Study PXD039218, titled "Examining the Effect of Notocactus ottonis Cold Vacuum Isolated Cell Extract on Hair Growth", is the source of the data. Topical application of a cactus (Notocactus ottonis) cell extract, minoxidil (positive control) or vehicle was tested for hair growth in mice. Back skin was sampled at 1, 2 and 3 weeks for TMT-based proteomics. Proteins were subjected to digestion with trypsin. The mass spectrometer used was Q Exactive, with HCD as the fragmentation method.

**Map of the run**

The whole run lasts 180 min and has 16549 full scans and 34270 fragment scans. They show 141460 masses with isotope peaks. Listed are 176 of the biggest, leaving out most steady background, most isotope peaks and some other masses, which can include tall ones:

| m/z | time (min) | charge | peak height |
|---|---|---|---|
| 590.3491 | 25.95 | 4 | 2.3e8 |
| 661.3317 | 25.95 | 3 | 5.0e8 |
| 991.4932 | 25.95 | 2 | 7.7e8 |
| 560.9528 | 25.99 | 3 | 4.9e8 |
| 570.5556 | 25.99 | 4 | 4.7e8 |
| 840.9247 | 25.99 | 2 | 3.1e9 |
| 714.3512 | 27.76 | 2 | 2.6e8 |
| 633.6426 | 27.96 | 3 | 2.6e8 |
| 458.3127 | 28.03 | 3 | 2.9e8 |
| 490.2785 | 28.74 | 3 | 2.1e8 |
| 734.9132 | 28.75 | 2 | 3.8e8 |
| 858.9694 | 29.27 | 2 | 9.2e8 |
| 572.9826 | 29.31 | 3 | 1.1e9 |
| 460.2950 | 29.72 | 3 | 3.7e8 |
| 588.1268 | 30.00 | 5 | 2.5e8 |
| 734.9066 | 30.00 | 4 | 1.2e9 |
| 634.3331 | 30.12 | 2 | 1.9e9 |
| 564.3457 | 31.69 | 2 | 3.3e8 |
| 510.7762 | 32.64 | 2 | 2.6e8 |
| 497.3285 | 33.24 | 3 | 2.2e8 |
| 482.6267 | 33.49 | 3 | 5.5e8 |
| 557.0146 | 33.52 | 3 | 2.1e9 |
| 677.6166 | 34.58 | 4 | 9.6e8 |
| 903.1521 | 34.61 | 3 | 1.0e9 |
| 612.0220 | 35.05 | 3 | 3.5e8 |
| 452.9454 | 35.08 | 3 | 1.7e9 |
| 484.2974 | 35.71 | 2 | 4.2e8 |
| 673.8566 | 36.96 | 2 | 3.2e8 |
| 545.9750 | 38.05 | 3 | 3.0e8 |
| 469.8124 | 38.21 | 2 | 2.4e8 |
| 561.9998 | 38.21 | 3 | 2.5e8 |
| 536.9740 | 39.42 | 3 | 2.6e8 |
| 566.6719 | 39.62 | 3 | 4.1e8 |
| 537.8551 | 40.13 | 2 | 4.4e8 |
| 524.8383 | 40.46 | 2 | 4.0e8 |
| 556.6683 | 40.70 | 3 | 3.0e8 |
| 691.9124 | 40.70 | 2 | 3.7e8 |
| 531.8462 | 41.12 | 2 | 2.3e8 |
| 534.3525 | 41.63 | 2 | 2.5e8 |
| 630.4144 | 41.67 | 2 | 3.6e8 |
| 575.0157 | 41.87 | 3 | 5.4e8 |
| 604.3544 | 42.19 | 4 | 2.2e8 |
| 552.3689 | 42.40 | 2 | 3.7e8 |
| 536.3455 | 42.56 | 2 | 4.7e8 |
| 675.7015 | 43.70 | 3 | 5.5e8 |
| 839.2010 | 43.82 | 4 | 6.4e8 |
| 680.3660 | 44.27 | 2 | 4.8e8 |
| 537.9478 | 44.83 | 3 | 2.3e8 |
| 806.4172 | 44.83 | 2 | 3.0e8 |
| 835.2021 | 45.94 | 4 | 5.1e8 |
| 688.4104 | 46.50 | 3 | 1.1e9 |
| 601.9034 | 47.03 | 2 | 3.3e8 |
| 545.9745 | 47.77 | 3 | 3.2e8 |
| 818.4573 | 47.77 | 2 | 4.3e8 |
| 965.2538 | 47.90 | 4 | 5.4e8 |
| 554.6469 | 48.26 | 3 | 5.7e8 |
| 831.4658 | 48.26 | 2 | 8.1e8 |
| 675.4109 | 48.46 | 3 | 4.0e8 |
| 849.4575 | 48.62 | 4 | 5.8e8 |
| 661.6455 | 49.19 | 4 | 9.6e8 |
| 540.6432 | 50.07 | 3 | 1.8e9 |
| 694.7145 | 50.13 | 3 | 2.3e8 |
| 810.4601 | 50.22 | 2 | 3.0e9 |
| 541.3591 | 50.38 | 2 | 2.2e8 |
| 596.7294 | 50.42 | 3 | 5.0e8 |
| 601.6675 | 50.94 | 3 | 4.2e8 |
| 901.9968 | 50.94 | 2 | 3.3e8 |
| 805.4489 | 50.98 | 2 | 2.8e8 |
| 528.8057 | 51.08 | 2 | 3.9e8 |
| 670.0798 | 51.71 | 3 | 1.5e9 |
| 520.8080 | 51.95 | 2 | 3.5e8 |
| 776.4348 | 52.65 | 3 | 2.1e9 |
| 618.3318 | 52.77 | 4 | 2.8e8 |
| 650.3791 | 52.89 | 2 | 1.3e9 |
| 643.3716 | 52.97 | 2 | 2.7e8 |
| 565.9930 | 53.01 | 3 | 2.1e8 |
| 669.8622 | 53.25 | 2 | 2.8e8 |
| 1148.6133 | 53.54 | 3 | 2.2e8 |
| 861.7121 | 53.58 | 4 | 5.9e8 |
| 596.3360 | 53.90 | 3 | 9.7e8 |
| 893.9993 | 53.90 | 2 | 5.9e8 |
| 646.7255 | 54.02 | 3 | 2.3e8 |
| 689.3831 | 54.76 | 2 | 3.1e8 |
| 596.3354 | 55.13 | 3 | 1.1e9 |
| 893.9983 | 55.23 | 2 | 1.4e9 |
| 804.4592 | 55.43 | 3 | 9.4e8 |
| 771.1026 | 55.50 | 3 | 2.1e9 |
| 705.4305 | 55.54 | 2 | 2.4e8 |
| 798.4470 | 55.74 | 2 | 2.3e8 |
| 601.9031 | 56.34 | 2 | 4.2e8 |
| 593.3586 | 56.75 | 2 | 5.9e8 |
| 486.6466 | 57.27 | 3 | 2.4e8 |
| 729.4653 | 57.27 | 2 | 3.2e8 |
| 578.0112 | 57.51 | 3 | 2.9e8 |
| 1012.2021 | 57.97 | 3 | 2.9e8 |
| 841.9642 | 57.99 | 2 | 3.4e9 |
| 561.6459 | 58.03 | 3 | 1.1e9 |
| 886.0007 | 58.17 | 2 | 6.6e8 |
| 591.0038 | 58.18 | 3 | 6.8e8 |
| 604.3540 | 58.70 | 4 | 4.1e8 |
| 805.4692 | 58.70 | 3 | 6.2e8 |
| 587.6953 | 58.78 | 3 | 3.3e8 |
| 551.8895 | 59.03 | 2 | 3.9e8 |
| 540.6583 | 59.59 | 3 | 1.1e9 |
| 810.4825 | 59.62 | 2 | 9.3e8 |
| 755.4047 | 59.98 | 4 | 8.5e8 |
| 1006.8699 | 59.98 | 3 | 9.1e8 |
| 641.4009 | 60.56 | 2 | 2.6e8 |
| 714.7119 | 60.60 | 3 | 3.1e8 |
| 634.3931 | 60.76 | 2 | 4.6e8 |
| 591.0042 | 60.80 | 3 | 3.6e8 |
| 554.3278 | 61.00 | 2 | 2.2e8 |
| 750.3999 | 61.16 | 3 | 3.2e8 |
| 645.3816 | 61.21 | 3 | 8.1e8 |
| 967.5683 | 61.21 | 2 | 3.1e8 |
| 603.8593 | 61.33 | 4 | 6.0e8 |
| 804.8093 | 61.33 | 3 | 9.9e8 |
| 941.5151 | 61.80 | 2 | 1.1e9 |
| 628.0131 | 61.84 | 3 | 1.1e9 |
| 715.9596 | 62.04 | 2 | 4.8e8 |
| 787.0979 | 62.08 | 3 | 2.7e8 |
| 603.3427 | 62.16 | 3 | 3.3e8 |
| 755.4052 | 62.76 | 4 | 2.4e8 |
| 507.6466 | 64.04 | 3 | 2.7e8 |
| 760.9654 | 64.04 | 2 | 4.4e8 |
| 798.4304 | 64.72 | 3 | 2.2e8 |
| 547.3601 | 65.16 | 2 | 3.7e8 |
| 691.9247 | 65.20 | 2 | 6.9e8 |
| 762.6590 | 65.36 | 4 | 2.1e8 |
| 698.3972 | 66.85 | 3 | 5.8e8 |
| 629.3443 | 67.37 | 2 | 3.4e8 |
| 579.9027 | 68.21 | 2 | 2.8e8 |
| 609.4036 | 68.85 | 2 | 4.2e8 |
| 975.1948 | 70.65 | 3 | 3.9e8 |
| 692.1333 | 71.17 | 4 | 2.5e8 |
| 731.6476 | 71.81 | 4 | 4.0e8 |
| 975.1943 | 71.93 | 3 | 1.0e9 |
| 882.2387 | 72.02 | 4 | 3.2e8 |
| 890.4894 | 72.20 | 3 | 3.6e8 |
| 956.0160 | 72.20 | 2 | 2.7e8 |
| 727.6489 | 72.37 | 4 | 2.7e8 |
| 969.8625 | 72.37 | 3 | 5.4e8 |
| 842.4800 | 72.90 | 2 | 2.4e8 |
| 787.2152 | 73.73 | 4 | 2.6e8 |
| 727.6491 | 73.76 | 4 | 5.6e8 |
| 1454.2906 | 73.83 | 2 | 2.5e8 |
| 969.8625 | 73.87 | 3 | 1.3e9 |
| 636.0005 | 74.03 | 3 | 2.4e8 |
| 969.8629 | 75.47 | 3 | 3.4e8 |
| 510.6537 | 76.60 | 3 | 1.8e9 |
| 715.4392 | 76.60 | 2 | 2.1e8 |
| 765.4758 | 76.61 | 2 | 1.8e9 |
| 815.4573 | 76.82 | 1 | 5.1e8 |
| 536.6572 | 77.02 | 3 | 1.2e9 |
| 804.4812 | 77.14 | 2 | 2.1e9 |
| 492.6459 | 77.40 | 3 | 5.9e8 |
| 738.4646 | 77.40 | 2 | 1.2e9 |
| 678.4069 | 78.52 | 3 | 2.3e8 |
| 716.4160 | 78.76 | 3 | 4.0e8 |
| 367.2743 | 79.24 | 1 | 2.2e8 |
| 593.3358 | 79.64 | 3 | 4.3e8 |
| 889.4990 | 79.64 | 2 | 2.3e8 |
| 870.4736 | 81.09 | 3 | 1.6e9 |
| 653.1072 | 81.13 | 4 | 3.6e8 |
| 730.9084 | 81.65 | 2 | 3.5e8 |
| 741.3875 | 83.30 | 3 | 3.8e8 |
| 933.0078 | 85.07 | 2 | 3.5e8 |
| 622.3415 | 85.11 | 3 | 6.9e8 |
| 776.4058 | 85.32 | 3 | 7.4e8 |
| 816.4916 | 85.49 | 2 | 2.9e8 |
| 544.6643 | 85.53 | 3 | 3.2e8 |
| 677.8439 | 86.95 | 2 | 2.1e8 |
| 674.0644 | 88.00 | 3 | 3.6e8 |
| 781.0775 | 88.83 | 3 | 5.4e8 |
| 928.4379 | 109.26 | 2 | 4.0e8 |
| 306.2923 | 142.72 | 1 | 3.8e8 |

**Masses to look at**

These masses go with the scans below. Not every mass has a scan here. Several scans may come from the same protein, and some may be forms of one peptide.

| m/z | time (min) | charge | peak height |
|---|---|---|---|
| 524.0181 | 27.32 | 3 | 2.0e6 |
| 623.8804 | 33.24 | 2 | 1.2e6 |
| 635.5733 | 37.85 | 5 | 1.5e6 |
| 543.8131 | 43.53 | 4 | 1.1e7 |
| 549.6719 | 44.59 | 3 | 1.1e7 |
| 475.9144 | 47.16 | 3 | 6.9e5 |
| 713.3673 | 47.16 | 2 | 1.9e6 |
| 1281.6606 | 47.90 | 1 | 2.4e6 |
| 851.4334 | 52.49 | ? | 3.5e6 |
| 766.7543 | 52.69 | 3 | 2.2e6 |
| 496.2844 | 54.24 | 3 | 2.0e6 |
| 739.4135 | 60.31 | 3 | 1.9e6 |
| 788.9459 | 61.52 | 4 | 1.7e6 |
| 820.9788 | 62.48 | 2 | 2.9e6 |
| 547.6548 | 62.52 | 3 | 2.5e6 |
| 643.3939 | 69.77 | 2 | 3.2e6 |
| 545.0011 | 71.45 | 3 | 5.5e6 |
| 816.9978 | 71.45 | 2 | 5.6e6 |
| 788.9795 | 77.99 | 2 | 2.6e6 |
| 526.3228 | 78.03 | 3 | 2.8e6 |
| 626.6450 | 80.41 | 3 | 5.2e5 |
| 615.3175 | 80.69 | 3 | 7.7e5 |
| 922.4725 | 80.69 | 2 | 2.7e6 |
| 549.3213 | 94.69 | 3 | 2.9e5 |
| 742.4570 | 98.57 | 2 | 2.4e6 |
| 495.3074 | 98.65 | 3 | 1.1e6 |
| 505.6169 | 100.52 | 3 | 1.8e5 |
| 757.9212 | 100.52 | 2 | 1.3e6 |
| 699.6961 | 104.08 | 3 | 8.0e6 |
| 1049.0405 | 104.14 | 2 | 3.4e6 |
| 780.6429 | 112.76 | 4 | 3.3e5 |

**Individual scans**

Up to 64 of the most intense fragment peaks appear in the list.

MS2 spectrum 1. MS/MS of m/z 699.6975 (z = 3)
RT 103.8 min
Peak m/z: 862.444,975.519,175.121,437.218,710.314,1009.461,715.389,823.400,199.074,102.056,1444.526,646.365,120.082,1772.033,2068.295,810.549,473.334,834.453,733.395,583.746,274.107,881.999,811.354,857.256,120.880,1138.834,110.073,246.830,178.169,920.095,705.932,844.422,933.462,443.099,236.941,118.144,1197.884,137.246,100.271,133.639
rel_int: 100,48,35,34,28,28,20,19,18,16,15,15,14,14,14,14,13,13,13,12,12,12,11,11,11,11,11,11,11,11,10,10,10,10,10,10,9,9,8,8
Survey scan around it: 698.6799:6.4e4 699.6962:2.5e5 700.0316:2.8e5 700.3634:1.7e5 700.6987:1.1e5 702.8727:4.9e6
Peak annotations:
862.444 b(6)+
975.519 b(7)+
175.121 y(1)+
437.218 y(3)+
710.314 y(6)+
1009.461 y(9)+
715.389 b(5)-H2O+
823.400 y(7)+
102.056 imm. E
646.365 b(4)+
120.082 imm. F
733.395 b(5)+
274.107 internal SAD
844.422 b(6)-H2O+
Proposed sequence: [TMT6plex]-SLSESELIGELSADFDR - 99%
Source protein: Calpastatin (Cast, P51125, Mus musculus)

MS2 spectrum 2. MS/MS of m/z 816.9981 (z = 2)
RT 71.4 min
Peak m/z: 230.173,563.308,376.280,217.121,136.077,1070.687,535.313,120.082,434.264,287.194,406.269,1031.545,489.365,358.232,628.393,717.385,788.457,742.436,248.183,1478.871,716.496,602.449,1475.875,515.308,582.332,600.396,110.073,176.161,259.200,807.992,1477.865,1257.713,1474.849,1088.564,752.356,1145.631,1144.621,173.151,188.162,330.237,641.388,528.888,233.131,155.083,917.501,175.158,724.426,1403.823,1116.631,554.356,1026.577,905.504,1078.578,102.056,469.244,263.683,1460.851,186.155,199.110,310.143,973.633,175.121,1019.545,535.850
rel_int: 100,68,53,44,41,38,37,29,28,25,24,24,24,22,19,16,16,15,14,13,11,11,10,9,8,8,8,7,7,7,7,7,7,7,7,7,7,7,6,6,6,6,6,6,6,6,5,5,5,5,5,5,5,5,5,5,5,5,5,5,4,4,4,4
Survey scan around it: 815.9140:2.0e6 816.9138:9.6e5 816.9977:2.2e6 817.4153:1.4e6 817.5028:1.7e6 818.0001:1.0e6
Peak annotations:
230.173 intact tag
563.308 b(3)+
376.280 y(1)+
1070.687 y(8)+
535.313 a(3)+
120.082 imm. F
434.264 b(2)+
287.194 b(1)+
406.269 a(2)+
1031.545 b(8)+
489.365 y(2)+
717.385 b(5)+
716.496 y(4)+
602.449 y(3)+
582.332 internal PGVTNI
259.200 a(1)+
807.992 prec-H2O++
1257.713 b(10)+
1145.631 b(9)+ M+1
1144.621 b(9)+
155.083 internal PG
917.501 b(7)+
1116.631 a(9)+
102.056 imm. E
469.244 internal PGVTN
973.633 y(7)+
535.850 y(8)++
Proposed sequence: [TMT6plex]-GFEPGVTNILK[TMT6plex] - 99%
Source protein: Periostin (Postn, Q62009, Mus musculus)

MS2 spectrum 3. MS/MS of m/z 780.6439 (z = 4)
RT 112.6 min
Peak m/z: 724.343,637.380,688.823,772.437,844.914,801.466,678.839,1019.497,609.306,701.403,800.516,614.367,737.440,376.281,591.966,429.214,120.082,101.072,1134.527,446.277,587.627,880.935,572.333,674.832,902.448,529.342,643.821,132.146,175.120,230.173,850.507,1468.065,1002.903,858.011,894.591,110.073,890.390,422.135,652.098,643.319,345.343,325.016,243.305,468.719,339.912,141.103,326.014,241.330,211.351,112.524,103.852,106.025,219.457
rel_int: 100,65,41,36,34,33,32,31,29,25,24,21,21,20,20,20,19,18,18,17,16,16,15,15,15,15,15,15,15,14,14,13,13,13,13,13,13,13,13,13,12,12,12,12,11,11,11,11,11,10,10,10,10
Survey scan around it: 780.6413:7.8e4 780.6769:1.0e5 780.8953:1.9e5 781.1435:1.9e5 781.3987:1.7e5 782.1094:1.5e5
Peak annotations:
724.343 b(10)++
688.823 b(9)++
772.437 y(8)+
844.914 b(12)++
1019.497 y(10)+
701.403 y(7)+
614.367 y(6)+
120.082 imm. F
101.072 imm. Q
1134.527 y(11)+
446.277 y(4)+
572.333 b(3)+
175.120 y(1)+
230.173 intact tag
110.073 imm. H
Proposed sequence: [TMT6plex]-LDNLHSC[Carbamidomethyl]FC[Carbamidomethyl]ALQALIDSC[Carbamidomethyl]ASPASLAR - 90%
Source protein: Aspartyl aminopeptidase (Dnpep, Q9Z2W0, Mus musculus)

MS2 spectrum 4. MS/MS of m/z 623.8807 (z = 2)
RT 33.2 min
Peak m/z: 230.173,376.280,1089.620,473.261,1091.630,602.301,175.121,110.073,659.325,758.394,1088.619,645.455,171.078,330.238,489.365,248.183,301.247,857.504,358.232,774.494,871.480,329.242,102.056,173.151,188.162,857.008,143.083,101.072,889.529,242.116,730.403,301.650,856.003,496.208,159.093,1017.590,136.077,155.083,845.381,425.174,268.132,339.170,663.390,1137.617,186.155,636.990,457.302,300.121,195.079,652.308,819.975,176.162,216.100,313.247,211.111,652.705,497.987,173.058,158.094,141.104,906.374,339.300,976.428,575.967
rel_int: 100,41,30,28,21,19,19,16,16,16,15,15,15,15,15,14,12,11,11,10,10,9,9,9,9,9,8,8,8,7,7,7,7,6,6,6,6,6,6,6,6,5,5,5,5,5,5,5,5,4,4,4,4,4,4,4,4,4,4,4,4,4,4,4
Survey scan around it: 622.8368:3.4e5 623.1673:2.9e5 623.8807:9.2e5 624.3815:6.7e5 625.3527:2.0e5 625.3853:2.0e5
Peak annotations:
230.173 intact tag
376.280 y(1)+
473.261 b(2)+
602.301 b(3)+
659.325 b(4)+
758.394 b(5)+
645.455 y(4)+
330.238 a(1)+
489.365 y(2)+
358.232 b(1)+
774.494 y(5)+
871.480 b(6)+
102.056 imm. E
101.072 imm. Q
889.529 y(6)+
730.403 a(5)+
Proposed sequence: [TMT6plex]-QDEGVLK[TMT6plex] - 99%
Source protein: Peptidyl-prolyl cis-trans isomerase FKBP4 (Fkbp4, P30416, Mus musculus)

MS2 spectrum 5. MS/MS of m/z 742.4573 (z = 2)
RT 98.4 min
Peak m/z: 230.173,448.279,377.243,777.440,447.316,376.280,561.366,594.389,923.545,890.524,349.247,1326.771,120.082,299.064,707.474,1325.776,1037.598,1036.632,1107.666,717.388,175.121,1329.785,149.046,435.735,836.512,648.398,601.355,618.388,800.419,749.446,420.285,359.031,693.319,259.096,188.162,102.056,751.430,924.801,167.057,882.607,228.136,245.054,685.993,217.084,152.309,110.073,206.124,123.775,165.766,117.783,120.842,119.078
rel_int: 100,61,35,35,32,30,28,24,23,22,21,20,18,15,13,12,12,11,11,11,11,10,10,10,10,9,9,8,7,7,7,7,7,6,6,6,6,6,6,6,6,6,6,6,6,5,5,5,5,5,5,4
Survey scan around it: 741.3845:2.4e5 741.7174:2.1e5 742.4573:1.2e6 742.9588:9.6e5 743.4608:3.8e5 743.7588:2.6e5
Peak annotations:
230.173 intact tag
448.279 b(2)+
377.243 b(1)+
777.440 b(5)+
447.316 y(2)+
376.280 y(1)+
561.366 b(3)+
594.389 y(3)+
923.545 y(6)+
890.524 b(6)+
349.247 a(1)+
120.082 imm. F
707.474 y(4)+
1037.598 b(7)+
1036.632 y(7)+
1107.666 y(8)+
836.512 y(5)+
648.398 b(4)+
749.446 a(5)+
420.285 a(2)+
102.056 imm. E
217.084 internal SE
Proposed sequence: [TMT6plex]-FAISELFAK[TMT6plex] - 99%
Source protein: Nucleolin (Ncl, P09405, Mus musculus)

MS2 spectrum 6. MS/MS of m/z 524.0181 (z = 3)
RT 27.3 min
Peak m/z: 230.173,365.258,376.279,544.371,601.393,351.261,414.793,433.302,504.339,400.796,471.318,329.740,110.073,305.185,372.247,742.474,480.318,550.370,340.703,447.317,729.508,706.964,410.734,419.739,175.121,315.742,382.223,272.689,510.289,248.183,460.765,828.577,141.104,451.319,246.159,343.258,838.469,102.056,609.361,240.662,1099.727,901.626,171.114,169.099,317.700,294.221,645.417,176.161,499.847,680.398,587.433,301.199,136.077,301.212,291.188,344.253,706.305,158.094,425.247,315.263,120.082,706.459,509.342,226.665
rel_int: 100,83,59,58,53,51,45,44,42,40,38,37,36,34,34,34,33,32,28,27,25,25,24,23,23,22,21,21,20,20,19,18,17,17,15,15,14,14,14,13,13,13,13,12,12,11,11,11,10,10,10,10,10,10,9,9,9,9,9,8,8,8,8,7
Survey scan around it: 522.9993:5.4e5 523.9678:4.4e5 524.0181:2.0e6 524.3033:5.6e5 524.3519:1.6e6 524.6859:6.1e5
Peak annotations:
230.173 intact tag
365.258 b(3)++
376.279 y(1)+
544.371 y(3)+
414.793 b(4)++
329.740 b(2)++
742.474 y(5)+
447.317 y(2)+
729.508 b(3)+
272.689 y(3)++
828.577 b(4)+
294.221 b(1)++
645.417 y(4)+
587.433 b(1)+
Proposed sequence: [TMT6plex]-K[TMT6plex]AAVPTPAK[TMT6plex] - 99%
Source protein: Nucleolin (Ncl, P09405, Mus musculus)

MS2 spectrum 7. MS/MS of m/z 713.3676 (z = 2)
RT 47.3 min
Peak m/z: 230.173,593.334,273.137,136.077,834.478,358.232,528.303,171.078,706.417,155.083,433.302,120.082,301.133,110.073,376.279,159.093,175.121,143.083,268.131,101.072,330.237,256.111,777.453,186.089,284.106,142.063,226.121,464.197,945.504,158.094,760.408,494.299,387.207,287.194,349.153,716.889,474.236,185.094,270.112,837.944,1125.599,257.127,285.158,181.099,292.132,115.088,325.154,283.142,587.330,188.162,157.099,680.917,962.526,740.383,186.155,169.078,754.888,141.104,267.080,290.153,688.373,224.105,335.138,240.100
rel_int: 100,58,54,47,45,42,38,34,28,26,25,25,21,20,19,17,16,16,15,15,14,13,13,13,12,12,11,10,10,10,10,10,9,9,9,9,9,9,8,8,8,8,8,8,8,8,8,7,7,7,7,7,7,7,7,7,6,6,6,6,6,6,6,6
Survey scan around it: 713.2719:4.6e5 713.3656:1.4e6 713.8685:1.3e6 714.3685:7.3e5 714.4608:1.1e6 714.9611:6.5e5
Peak annotations:
230.173 intact tag
593.334 y(3)+
273.137 a(2)+
136.077 imm. Y
834.478 y(6)+
706.417 y(4)+
433.302 y(2)+
301.133 b(2)+
376.279 y(1)+
159.093 imm. W
101.072 imm. Q
777.453 y(5)+
284.106 b(2)-NH3+
464.197 b(3)+
945.504 y(7)-NH3+
349.153 internal YQG
1125.599 y(8)+
257.127 internal QGA
962.526 y(7)+
Proposed sequence: NWYQGAIC[Carbamidomethyl]GK[TMT6plex] - 99%
Source protein: Periostin (Postn, Q62009, Mus musculus)

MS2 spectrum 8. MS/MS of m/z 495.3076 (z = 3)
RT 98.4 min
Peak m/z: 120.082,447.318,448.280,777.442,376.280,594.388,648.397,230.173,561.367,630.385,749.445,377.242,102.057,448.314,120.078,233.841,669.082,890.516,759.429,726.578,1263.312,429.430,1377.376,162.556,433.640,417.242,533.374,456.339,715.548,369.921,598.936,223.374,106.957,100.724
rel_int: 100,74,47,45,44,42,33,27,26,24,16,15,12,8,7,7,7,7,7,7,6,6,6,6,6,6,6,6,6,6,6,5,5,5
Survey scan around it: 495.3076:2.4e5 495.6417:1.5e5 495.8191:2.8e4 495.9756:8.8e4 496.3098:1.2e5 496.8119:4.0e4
The same neutral mass as scan 5, in a different charge state and at about the same time. Shared peaks include scan 5's b(1)+, b(2)+, b(3)+, b(4)+, b(5)+, y(1)+, y(2)+ and y(3)+.
Peak annotations:
120.082 imm. F
447.318 y(2)+
448.280 b(2)+
777.442 b(5)+
376.280 y(1)+
594.388 y(3)+
648.397 b(4)+
230.173 intact tag
561.367 b(3)+
630.385 b(4)-H2O+
749.445 a(5)+
377.242 b(1)+
102.057 imm. E
759.429 b(5)-H2O+
533.374 a(3)+
Proposed sequence: [TMT6plex]-FAISELFAK[TMT6plex] - 99%
Source protein: Nucleolin (Ncl, P09405, Mus musculus)

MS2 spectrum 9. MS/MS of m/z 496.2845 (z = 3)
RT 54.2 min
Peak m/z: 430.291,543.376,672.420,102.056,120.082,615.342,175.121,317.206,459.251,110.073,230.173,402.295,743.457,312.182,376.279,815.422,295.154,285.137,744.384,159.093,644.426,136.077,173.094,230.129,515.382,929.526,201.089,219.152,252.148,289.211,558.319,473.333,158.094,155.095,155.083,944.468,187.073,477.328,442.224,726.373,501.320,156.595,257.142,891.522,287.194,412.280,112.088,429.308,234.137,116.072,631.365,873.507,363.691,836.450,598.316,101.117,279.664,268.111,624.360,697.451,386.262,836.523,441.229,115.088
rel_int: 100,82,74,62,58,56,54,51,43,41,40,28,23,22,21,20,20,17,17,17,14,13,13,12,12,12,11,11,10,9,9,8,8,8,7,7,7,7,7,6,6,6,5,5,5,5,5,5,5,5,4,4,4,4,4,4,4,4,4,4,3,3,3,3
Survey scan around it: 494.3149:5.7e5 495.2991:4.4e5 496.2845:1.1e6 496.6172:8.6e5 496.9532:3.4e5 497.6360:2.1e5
Peak annotations:
430.291 b(2)+
543.376 b(3)+
672.420 b(4)+
102.056 imm. E
120.082 imm. F
615.342 y(5)+
175.121 y(1)+
317.206 b(1)+
459.251 y(3)+
110.073 imm. H
230.173 intact tag
402.295 a(2)+
743.457 b(5)+
312.182 y(2)+
815.422 y(7)+
295.154 y(2)-NH3+
285.137 internal FH
744.384 y(6)+
644.426 a(4)+
173.094 internal EA-CO
230.129 y(3)++
515.382 a(3)+
929.526 b(7)+
201.089 internal EA
289.211 a(1)+
558.319 y(4)+
158.094 y(1)-NH3+
944.468 y(8)+
187.073 internal EG
442.224 y(3)-NH3+
726.373 y(6)-H2O+
156.595 y(2)++
257.142 internal FH-CO
412.280 b(2)-H2O+
112.088 imm. R-NH3
363.691 y(6)-H2O++
598.316 y(5)-NH3+
279.664 y(4)++
441.229 internal GVFH
Proposed sequence: [TMT6plex]-SILEAEGVFHR - 99%
Source protein: CD109 antigen (Cd109, Q8R422, Mus musculus)

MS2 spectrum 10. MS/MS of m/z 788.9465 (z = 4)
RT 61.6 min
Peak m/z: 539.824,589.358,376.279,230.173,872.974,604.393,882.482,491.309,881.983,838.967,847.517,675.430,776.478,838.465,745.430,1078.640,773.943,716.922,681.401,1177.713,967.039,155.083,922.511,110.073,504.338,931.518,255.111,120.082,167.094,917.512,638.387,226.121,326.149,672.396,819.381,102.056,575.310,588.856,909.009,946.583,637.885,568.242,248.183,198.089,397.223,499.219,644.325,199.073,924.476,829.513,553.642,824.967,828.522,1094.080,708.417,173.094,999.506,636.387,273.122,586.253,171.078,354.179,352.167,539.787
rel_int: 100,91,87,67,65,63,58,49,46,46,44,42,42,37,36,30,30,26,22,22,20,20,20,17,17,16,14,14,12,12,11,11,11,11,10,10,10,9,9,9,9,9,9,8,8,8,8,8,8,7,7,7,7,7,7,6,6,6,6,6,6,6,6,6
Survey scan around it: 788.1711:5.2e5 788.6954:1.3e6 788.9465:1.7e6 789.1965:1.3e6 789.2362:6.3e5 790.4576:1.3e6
Peak annotations:
539.824 b(5)++
589.358 b(6)++
376.279 y(1)+
230.173 intact tag
872.974 b(13)-H2O++
604.393 y(3)+
882.482 b(13)++ M+1
491.309 y(2)+
881.983 b(13)++
838.967 b(12)++ M+1
847.517 y(6)+
675.430 y(4)+
776.478 y(5)+
838.465 b(12)++
745.430 b(10)++
1078.640 b(5)+
773.943 b(11)++
716.922 b(9)++
681.401 b(8)++
1177.713 b(6)+
967.039 b(15)++
155.083 internal AT-H2O
922.511 b(14)-H2O++
931.518 b(14)++
120.082 imm. F
638.387 b(7)++ M+1
672.396 b(8)-H2O++
102.056 imm. E
946.583 y(7)+
637.885 b(7)++
499.219 internal PSAGGE
829.513 y(6)-H2O+
1094.080 b(19)-H2O++
173.094 internal AT
273.122 internal SAGG
Proposed sequence: [TMT6plex]-TK[TMT6plex]FQDVPSAGGESVAGGGTVATALDK[TMT6plex] via the M+2 peak - 99%
Source protein: Calpastatin (Cast, P51125, Mus musculus)

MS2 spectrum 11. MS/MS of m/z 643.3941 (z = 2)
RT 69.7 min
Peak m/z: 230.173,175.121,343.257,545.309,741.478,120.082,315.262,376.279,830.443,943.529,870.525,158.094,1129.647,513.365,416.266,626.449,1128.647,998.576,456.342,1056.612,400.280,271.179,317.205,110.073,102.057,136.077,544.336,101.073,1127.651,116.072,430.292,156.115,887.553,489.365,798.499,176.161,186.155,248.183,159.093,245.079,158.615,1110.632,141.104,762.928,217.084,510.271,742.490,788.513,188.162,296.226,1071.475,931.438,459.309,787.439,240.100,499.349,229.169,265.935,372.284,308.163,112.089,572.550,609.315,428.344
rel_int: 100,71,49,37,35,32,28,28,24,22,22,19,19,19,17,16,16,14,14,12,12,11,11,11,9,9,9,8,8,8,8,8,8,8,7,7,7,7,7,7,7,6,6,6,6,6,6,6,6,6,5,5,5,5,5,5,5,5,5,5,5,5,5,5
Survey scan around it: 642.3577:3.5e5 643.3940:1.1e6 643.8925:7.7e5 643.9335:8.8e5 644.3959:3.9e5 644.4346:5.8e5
Peak annotations:
230.173 intact tag
175.121 y(1)+
343.257 b(1)+
545.309 y(4)+
741.478 b(5)+
315.262 a(1)+
830.443 y(7)+
943.529 y(8)+
870.525 b(6)+
158.094 y(1)-NH3+
513.365 b(3)+
416.266 y(3)+
626.449 b(4)+
998.576 b(7)+
456.342 b(2)+
271.179 y(2)-NH3+
102.057 imm. E
101.073 imm. Q
245.079 internal DE
217.084 internal DE-CO
112.089 imm. R-NH3
428.344 a(2)+
Proposed sequence: [TMT6plex]-LLGLDEQLR - 99%
Source protein: Protein ITPRID2 (Itprid2, Q922B9, Mus musculus)

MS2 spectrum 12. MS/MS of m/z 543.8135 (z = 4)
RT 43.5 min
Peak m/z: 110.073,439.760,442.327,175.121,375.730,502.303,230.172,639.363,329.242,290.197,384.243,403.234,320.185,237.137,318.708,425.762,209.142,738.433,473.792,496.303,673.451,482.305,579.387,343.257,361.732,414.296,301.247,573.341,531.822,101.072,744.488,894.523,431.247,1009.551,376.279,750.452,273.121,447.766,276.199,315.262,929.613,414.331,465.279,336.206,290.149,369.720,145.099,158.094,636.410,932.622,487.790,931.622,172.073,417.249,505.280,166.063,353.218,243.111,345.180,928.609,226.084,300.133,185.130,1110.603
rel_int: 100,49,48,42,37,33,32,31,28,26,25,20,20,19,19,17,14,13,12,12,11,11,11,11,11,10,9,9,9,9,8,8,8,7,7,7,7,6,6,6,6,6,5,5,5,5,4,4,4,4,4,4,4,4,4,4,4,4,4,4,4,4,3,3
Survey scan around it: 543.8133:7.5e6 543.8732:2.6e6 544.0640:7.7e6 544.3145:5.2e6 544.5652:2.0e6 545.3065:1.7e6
Peak annotations:
110.073 imm. H
439.760 b(6)++
442.327 b(2)+
175.121 y(1)+
375.730 b(5)++
502.303 y(4)+
230.172 intact tag
639.363 y(5)+
329.242 b(1)+
290.197 b(3)++
403.234 y(3)+
320.185 y(5)++
237.137 internal VH
318.708 b(4)++
209.142 internal VH-CO
738.433 y(6)+
496.303 b(7)++
579.387 b(3)+
301.247 a(1)+
573.341 b(9)-H2O++
531.822 b(8)++
101.072 imm. Q
894.523 y(8)+
431.247 b(6)-NH3++
1009.551 y(9)+
750.452 b(5)+
273.121 y(2)-NH3+
447.766 y(8)++
414.331 a(2)+
336.206 internal VVH
290.149 y(2)+
369.720 y(6)++
158.094 y(1)-NH3+
636.410 b(4)+
487.790 b(7)-NH3++
172.073 internal GN
505.280 y(9)++
243.111 internal NQ
300.133 internal GNQ
185.130 internal IA
1110.603 y(10)+
Proposed sequence: [TMT6plex]-VIHGNQIATN[Deamidated]GVVHVIDR - 99%
Source protein: Periostin (Postn, Q62009, Mus musculus)

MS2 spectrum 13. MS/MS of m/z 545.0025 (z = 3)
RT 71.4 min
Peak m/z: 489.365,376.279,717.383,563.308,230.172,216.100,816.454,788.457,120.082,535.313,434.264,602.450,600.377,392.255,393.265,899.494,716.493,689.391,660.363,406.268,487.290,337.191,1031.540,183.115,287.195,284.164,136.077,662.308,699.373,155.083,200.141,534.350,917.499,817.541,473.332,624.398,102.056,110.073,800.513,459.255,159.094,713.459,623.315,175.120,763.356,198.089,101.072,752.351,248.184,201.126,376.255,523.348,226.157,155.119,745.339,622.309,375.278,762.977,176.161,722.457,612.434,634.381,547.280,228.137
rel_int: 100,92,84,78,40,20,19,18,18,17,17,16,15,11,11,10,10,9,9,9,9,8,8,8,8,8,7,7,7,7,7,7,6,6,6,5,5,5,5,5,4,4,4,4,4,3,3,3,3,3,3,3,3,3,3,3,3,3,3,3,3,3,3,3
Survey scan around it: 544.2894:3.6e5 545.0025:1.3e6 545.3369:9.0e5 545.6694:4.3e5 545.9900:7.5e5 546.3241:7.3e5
The same neutral mass as scan 2, at another charge and at about the same time. Shared peaks include scan 2's b(3)+, b(5)+, b(7)+, b(8)+, y(1)+, y(2)+, y(3)+ and y(4)+.
Peak annotations:
489.365 y(2)+
376.279 y(1)+
717.383 b(5)+
563.308 b(3)+
230.172 intact tag
216.100 internal TN
816.454 b(6)+
788.457 a(6)+
120.082 imm. F
535.313 a(3)+
434.264 b(2)+
602.450 y(3)+
899.494 b(7)-H2O+
716.493 y(4)+
689.391 a(5)+
660.363 b(4)+
406.268 a(2)+
1031.540 b(8)+
183.115 internal VT-H2O
287.195 b(1)+
699.373 b(5)-H2O+
155.083 internal PG
200.141 internal NI-CO
917.499 b(7)+
817.541 y(5)+
102.056 imm. E
800.513 y(5)-NH3+
198.089 internal TN-H2O
201.126 internal VT
228.137 internal NI
Proposed sequence: [TMT6plex]-GFEPGVTNILK[TMT6plex] - 99%
Source protein: Periostin (Postn, Q62009, Mus musculus)

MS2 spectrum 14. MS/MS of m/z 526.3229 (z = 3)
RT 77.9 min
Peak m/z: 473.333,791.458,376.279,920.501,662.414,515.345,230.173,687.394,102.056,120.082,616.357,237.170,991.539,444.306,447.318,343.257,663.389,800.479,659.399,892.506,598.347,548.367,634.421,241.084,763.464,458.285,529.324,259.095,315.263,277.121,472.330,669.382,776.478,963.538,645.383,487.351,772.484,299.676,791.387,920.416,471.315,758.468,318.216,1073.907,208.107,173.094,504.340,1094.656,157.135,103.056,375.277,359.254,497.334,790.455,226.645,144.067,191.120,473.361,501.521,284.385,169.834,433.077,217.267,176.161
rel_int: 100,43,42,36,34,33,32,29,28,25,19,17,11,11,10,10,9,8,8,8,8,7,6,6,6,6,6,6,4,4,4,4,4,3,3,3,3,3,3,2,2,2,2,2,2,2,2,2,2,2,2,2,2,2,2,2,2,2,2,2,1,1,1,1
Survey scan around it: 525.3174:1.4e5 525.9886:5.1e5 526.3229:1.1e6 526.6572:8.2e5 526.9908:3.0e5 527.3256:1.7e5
Peak annotations:
473.333 y(2)+
791.458 b(5)+
376.279 y(1)+
920.501 b(6)+
662.414 b(4)+
515.345 b(3)+
230.173 intact tag
102.056 imm. E
120.082 imm. F
237.170 y(2)++
991.539 b(7)+
444.306 b(2)+
343.257 b(1)+
892.506 a(6)+
634.421 a(4)+
241.084 internal EE-H2O
763.464 a(5)+
259.095 internal EE
315.263 a(1)+
277.121 internal FE
963.538 a(7)+
487.351 a(3)+
173.094 internal TA
359.254 y(1)-NH3+
497.334 b(3)-H2O+
Proposed sequence: [TMT6plex]-LTAFEEAIPK[TMT6plex] - 99%
Source protein: Aspartyl aminopeptidase (Dnpep, Q9Z2W0, Mus musculus)
Likely interfering peptide: [TMT6plex]-LDASAILDTAK[TMT6plex] (3+), giving y(2)+ 447.318, b(2)+ 458.285, b(3)+ 529.324, y(3)+ 548.367, b(4)+ 616.357, b(5)+ 687.394, y(5)+ 776.478, b(6)+ 800.479

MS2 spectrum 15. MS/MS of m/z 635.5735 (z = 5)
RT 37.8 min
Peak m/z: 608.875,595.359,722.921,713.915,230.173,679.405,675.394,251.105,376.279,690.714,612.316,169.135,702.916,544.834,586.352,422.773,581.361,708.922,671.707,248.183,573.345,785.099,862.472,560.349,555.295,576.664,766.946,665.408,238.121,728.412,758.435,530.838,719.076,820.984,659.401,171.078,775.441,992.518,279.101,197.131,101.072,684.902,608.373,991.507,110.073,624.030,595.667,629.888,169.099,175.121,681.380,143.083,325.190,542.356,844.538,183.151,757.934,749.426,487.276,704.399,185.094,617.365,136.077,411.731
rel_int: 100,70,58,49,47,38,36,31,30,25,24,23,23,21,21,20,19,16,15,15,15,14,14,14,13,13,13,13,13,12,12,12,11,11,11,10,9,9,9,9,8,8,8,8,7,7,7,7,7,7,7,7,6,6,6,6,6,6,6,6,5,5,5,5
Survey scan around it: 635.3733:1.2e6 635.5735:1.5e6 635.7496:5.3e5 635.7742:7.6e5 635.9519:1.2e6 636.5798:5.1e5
Peak annotations:
608.875 y(7)++
595.359 b(6)++
722.921 b(9)++
713.915 b(9)-H2O++
230.173 intact tag
679.405 b(8)++
675.394 y(4)+
376.279 y(1)+
169.135 internal PV-CO
702.916 y(9)++
544.834 b(5)++
586.352 b(6)-H2O++
422.773 b(3)++
560.349 y(6)++
766.946 y(10)++
758.435 y(10)-NH3++
820.984 b(11)++
659.401 y(8)++
197.131 internal PV
101.072 imm. Q
169.099 internal PA
325.190 internal PVQ
542.356 internal PSK[TMT6plex]
844.538 b(3)+
757.934 y(10)-H2O++
487.276 b(2)+
185.094 internal SP
Proposed sequence: [TMT6plex]-EQK[TMT6plex]PFTPASPVQSTPSK[TMT6plex]PSDK[TMT6plex] via the M+1 peak - 99%
Source protein: Calpastatin (Cast, P51125, Mus musculus)

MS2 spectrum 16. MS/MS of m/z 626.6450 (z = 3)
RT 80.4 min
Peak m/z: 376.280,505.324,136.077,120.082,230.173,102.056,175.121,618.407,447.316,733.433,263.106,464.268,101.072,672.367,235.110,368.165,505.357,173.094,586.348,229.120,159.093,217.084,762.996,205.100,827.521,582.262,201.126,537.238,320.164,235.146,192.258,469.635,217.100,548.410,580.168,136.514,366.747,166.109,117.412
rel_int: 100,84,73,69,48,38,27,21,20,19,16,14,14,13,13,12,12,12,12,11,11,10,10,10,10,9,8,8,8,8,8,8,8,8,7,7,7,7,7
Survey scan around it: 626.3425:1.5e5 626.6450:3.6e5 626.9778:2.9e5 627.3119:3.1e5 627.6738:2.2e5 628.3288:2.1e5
Peak annotations:
376.280 y(1)+
505.324 y(2)+
136.077 imm. Y
120.082 imm. F
230.173 intact tag
102.056 imm. E
618.407 y(3)+
733.433 y(4)+
263.106 internal DF
235.110 internal DF-CO
368.165 b(3)+
229.120 internal DL
217.084 internal ES
205.100 b(2)+
582.262 b(5)+
201.126 internal DL-CO
320.164 internal GYV
Proposed sequence: FGYVDFESAEDLEK[TMT6plex] - 99%
Source protein: Nucleolin (Ncl, P09405, Mus musculus)

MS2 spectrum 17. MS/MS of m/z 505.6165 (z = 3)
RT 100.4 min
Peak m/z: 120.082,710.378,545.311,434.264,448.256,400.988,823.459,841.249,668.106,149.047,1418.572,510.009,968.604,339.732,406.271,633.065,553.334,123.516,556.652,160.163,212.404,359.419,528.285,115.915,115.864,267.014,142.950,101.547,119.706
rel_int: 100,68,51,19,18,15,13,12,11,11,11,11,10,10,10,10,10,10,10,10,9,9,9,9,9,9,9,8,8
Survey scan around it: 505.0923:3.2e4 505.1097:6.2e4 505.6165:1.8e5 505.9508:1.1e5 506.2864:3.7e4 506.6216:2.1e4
Peak annotations:
120.082 imm. F
710.378 b(4)+
545.311 y(5)+
434.264 b(2)+
448.256 y(4)+
823.459 b(5)+
406.271 a(2)+
553.334 a(3)+
528.285 y(5)-NH3+
Proposed sequence: [TMT6plex]-GFFELFPSVSR - 99%
Source protein: Aspartyl aminopeptidase (Dnpep, Q9Z2W0, Mus musculus)

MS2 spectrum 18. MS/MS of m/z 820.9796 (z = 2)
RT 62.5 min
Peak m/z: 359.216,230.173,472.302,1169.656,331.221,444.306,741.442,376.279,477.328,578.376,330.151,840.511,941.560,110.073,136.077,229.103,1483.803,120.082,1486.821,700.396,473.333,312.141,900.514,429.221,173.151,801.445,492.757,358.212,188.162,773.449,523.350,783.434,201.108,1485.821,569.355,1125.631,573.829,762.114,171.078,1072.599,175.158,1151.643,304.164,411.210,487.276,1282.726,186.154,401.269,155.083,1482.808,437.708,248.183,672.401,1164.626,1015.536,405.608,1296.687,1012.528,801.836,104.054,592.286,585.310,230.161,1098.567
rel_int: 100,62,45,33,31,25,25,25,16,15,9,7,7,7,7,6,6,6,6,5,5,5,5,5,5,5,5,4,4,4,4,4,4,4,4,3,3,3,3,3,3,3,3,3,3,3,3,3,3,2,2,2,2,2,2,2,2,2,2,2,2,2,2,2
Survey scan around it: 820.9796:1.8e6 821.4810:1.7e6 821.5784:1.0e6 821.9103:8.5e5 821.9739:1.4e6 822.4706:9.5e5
Peak annotations:
359.216 b(1)+
230.173 intact tag
472.302 b(2)+
1169.656 y(8)+
331.221 a(1)+
444.306 a(2)+
741.442 y(4)+
376.279 y(1)+
477.328 y(2)+
578.376 y(3)+
330.151 internal PMT
840.511 y(5)+
941.560 y(6)+
136.077 imm. Y
229.103 internal PM
700.396 b(4)+
312.141 internal PMT-H2O
900.514 b(6)+
429.221 internal PMTV
801.445 b(5)+
773.449 a(5)+
783.434 b(5)-H2O+
201.108 internal PM-CO
569.355 b(3)+
1072.599 y(7)+
1151.643 y(8)-H2O+
672.401 a(4)+
1164.626 b(8)+
104.054 imm. M
592.286 internal PMTVY
Proposed sequence: [TMT6plex]-EIPMTVYTTK[TMT6plex] - 99%
Source protein: Periostin (Postn, Q62009, Mus musculus)

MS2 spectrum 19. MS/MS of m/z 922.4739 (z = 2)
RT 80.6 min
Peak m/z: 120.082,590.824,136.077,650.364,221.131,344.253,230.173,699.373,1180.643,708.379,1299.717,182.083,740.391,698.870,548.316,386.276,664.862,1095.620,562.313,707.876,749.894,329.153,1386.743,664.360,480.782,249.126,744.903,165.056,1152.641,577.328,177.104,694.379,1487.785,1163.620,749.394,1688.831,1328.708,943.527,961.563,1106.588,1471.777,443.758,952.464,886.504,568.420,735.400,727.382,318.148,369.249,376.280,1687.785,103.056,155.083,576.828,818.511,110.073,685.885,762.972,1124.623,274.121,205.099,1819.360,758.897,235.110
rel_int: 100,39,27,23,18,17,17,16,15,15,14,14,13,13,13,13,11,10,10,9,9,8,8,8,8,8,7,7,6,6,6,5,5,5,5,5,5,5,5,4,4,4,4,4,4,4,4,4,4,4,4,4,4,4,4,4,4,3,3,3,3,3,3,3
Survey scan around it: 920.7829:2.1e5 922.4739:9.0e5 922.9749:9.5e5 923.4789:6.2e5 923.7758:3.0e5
Peak annotations:
120.082 imm. F
590.824 b(9)++
136.077 imm. Y
221.131 internal TF-CO
230.173 intact tag
699.373 b(11)-H2O++ M+1
1180.643 b(9)+
708.379 b(11)++ M+1
182.083 y(1)+
698.870 b(11)-H2O++
386.276 b(1)+
664.862 b(10)++ M+1
562.313 b(8)++
707.876 b(11)++
749.894 b(12)-NH3++
329.153 y(2)+
664.360 b(10)++
480.782 b(7)++
249.126 internal TF
1152.641 a(9)+
177.104 internal GF-CO
1163.620 b(9)-NH3+
749.394 b(12)-H2O++
943.527 b(7)-NH3+
1106.588 b(8)-NH3+
886.504 b(6)-NH3+
568.420 a(3)+
205.099 internal GF
235.110 internal FS
Proposed sequence: [TMT6plex]-RPLSYGGYGFSTFY - 99%
Source protein: Keratin-associated protein 19-4 (Krtap19-4, Q925H7, Mus musculus) (or a close relative)

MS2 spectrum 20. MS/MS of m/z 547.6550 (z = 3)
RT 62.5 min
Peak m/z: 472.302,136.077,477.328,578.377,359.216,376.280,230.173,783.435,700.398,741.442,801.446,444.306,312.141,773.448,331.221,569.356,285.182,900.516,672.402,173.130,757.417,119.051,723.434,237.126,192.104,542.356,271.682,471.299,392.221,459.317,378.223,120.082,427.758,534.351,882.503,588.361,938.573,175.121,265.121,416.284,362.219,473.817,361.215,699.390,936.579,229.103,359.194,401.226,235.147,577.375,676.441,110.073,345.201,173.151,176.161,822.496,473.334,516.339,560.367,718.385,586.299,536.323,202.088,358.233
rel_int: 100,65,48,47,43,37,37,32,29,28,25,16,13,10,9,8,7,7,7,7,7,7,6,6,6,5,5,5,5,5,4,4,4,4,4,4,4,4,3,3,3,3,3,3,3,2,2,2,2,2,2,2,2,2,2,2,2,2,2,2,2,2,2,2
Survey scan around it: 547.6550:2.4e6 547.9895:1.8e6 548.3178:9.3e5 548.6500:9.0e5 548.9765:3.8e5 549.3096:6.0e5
The same neutral mass as scan 18, in a different charge state and at about the same time. The peaks in common include scan 18's b(3)+, b(4)+, b(5)+, b(6)+, y(1)+, y(2)+, y(3)+ and y(4)+.
Peak annotations:
472.302 b(2)+
136.077 imm. Y
477.328 y(2)+
578.377 y(3)+
359.216 b(1)+
376.280 y(1)+
230.173 intact tag
783.435 b(5)-H2O+
700.398 b(4)+
741.442 y(4)+
801.446 b(5)+
444.306 a(2)+
773.448 a(5)+
331.221 a(1)+
569.356 b(3)+
900.516 b(6)+
672.402 a(4)+
723.434 y(4)-H2O+
237.126 internal YT-CO
459.317 y(2)-H2O+
882.503 b(6)-H2O+
265.121 internal YT
362.219 y(4)-H2O++
229.103 internal PM
822.496 y(5)-H2O+
560.367 y(3)-H2O+
Proposed sequence: [TMT6plex]-EIPMTVYTTK[TMT6plex] - 99%
Source protein: Periostin (Postn, Q62009, Mus musculus)

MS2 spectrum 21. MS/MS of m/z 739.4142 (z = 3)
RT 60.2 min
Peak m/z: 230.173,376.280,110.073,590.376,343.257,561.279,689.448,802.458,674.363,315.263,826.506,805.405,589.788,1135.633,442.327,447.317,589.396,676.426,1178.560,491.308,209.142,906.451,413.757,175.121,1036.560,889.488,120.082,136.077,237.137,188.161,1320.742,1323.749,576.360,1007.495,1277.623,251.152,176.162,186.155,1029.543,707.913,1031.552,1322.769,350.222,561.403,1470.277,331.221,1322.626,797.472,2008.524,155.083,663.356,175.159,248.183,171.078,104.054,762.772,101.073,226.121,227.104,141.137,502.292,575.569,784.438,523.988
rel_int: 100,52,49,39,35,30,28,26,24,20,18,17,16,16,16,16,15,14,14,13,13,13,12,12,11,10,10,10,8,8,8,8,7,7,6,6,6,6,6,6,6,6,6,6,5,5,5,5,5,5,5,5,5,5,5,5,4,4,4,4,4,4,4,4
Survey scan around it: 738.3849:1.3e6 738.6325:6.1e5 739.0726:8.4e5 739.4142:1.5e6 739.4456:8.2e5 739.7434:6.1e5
Peak annotations:
230.173 intact tag
376.280 y(1)+
110.073 imm. H
590.376 y(3)+
561.279 b(3)+
689.448 y(4)+
674.363 b(4)+
826.506 y(5)+
805.405 b(5)+
1178.560 b(9)+
491.308 y(2)+
906.451 b(6)+
413.757 y(5)++
1007.495 b(7)+
1277.623 b(10)+
350.222 internal VIH
331.221 a(1)+
104.054 imm. M
Proposed sequence: [TMT6plex]-ESDIMTTNGVIHVVDK[TMT6plex] - 99%
Source protein: Periostin (Postn, Q62009, Mus musculus)

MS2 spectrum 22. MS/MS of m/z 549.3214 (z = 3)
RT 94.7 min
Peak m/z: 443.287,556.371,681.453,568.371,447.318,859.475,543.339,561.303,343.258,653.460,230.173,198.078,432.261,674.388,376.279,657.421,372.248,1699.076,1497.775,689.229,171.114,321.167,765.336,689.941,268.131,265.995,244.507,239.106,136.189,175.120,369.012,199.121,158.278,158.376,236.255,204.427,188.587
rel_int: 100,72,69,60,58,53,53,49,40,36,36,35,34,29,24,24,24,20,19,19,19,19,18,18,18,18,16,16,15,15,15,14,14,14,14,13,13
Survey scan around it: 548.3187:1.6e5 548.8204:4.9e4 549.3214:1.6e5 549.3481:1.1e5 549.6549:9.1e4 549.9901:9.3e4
Peak annotations:
443.287 b(3)+
556.371 b(4)+
859.475 b(7)+
561.303 y(5)+
230.173 intact tag
432.261 y(4)+
674.388 y(6)+
657.421 b(5)+
372.248 b(2)+
175.120 y(1)+
Proposed sequence: [TMT6plex]-AAAITSDLLESLGR - 99%
Source protein: Periostin (Postn, Q62009, Mus musculus)

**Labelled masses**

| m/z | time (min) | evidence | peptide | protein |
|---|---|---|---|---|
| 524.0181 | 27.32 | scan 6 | [TMT6plex]-K[TMT6plex]AAVPTPAK[TMT6plex] | Ncl |
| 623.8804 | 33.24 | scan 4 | [TMT6plex]-QDEGVLK[TMT6plex] | Fkbp4 |
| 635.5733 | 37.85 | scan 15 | [TMT6plex]-EQK[TMT6plex]PFTPASPVQSTPSK[TMT6plex]PSDK[TMT6plex] via the M+1 peak | Cast |
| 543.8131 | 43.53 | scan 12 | [TMT6plex]-VIHGNQIATN[Deamidated]GVVHVIDR | Postn |
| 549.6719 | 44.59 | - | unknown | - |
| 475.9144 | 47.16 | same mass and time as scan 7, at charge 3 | NWYQGAIC[Carbamidomethyl]GK[TMT6plex] | Postn |
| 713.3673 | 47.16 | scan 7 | NWYQGAIC[Carbamidomethyl]GK[TMT6plex] | Postn |
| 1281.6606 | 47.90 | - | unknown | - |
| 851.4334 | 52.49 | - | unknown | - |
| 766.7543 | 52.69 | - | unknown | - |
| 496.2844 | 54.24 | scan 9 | [TMT6plex]-SILEAEGVFHR | Cd109 |
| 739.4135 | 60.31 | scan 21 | [TMT6plex]-ESDIMTTNGVIHVVDK[TMT6plex] | Postn |
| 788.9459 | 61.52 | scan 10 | [TMT6plex]-TK[TMT6plex]FQDVPSAGGESVAGGGTVATALDK[TMT6plex] via the M+2 peak | Cast |
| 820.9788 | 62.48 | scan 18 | [TMT6plex]-EIPMTVYTTK[TMT6plex] | Postn |
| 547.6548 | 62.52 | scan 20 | [TMT6plex]-EIPMTVYTTK[TMT6plex] | Postn |
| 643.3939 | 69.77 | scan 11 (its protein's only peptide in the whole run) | [TMT6plex]-LLGLDEQLR | Itprid2 (rests on one peptide) |
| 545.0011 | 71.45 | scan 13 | [TMT6plex]-GFEPGVTNILK[TMT6plex] | Postn |
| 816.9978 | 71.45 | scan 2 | [TMT6plex]-GFEPGVTNILK[TMT6plex] | Postn |
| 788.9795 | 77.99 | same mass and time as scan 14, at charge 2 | [TMT6plex]-LTAFEEAIPK[TMT6plex] | Dnpep |
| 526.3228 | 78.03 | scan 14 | [TMT6plex]-LTAFEEAIPK[TMT6plex] | Dnpep |
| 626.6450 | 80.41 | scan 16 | FGYVDFESAEDLEK[TMT6plex] | Ncl |
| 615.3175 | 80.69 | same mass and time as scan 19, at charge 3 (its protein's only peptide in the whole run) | [TMT6plex]-RPLSYGGYGFSTFY | Krtap19-4 (or a close relative) (rests on one peptide) |
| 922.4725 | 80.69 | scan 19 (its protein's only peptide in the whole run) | [TMT6plex]-RPLSYGGYGFSTFY | Krtap19-4 (or a close relative) (rests on one peptide) |
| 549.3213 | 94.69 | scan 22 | [TMT6plex]-AAAITSDLLESLGR | Postn |
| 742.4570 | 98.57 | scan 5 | [TMT6plex]-FAISELFAK[TMT6plex] | Ncl |
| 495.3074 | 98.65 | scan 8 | [TMT6plex]-FAISELFAK[TMT6plex] | Ncl |
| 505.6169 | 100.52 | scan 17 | [TMT6plex]-GFFELFPSVSR | Dnpep |
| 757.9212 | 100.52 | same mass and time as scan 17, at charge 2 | [TMT6plex]-GFFELFPSVSR | Dnpep |
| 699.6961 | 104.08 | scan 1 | [TMT6plex]-SLSESELIGELSADFDR | Cast |
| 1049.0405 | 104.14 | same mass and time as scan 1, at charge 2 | [TMT6plex]-SLSESELIGELSADFDR | Cast |
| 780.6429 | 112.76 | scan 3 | [TMT6plex]-LDNLHSC[Carbamidomethyl]FC[Carbamidomethyl]ALQALIDSC[Carbamidomethyl]ASPASLAR | Dnpep |

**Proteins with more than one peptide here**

- Scans 1, 10 and 15: 3 peptides of Calpastatin (Cast, P51125, Mus musculus). These scans cover residues 179-204, 211-231 and 442-458 of its 788 residues.
- Scans 2, 7, 12, 13, 18, 20, 21 and 22: 6 peptides of Periostin (Postn, Q62009, Mus musculus). These scans cover residues 64-73, 213-230, 254-267, 578-588, 613-628 and 665-674 of its 838 residues.
- Scans 3, 14 and 17: 3 peptides of Aspartyl aminopeptidase (Dnpep, Q9Z2W0, Mus musculus). These scans cover residues 261-286, 328-337 and 458-468 of its 473 residues.
- Scans 5, 6, 8 and 16: 3 peptides of Nucleolin (Ncl, P09405, Mus musculus). These scans cover residues 71-79, 327-335 and 351-364 of its 707 residues.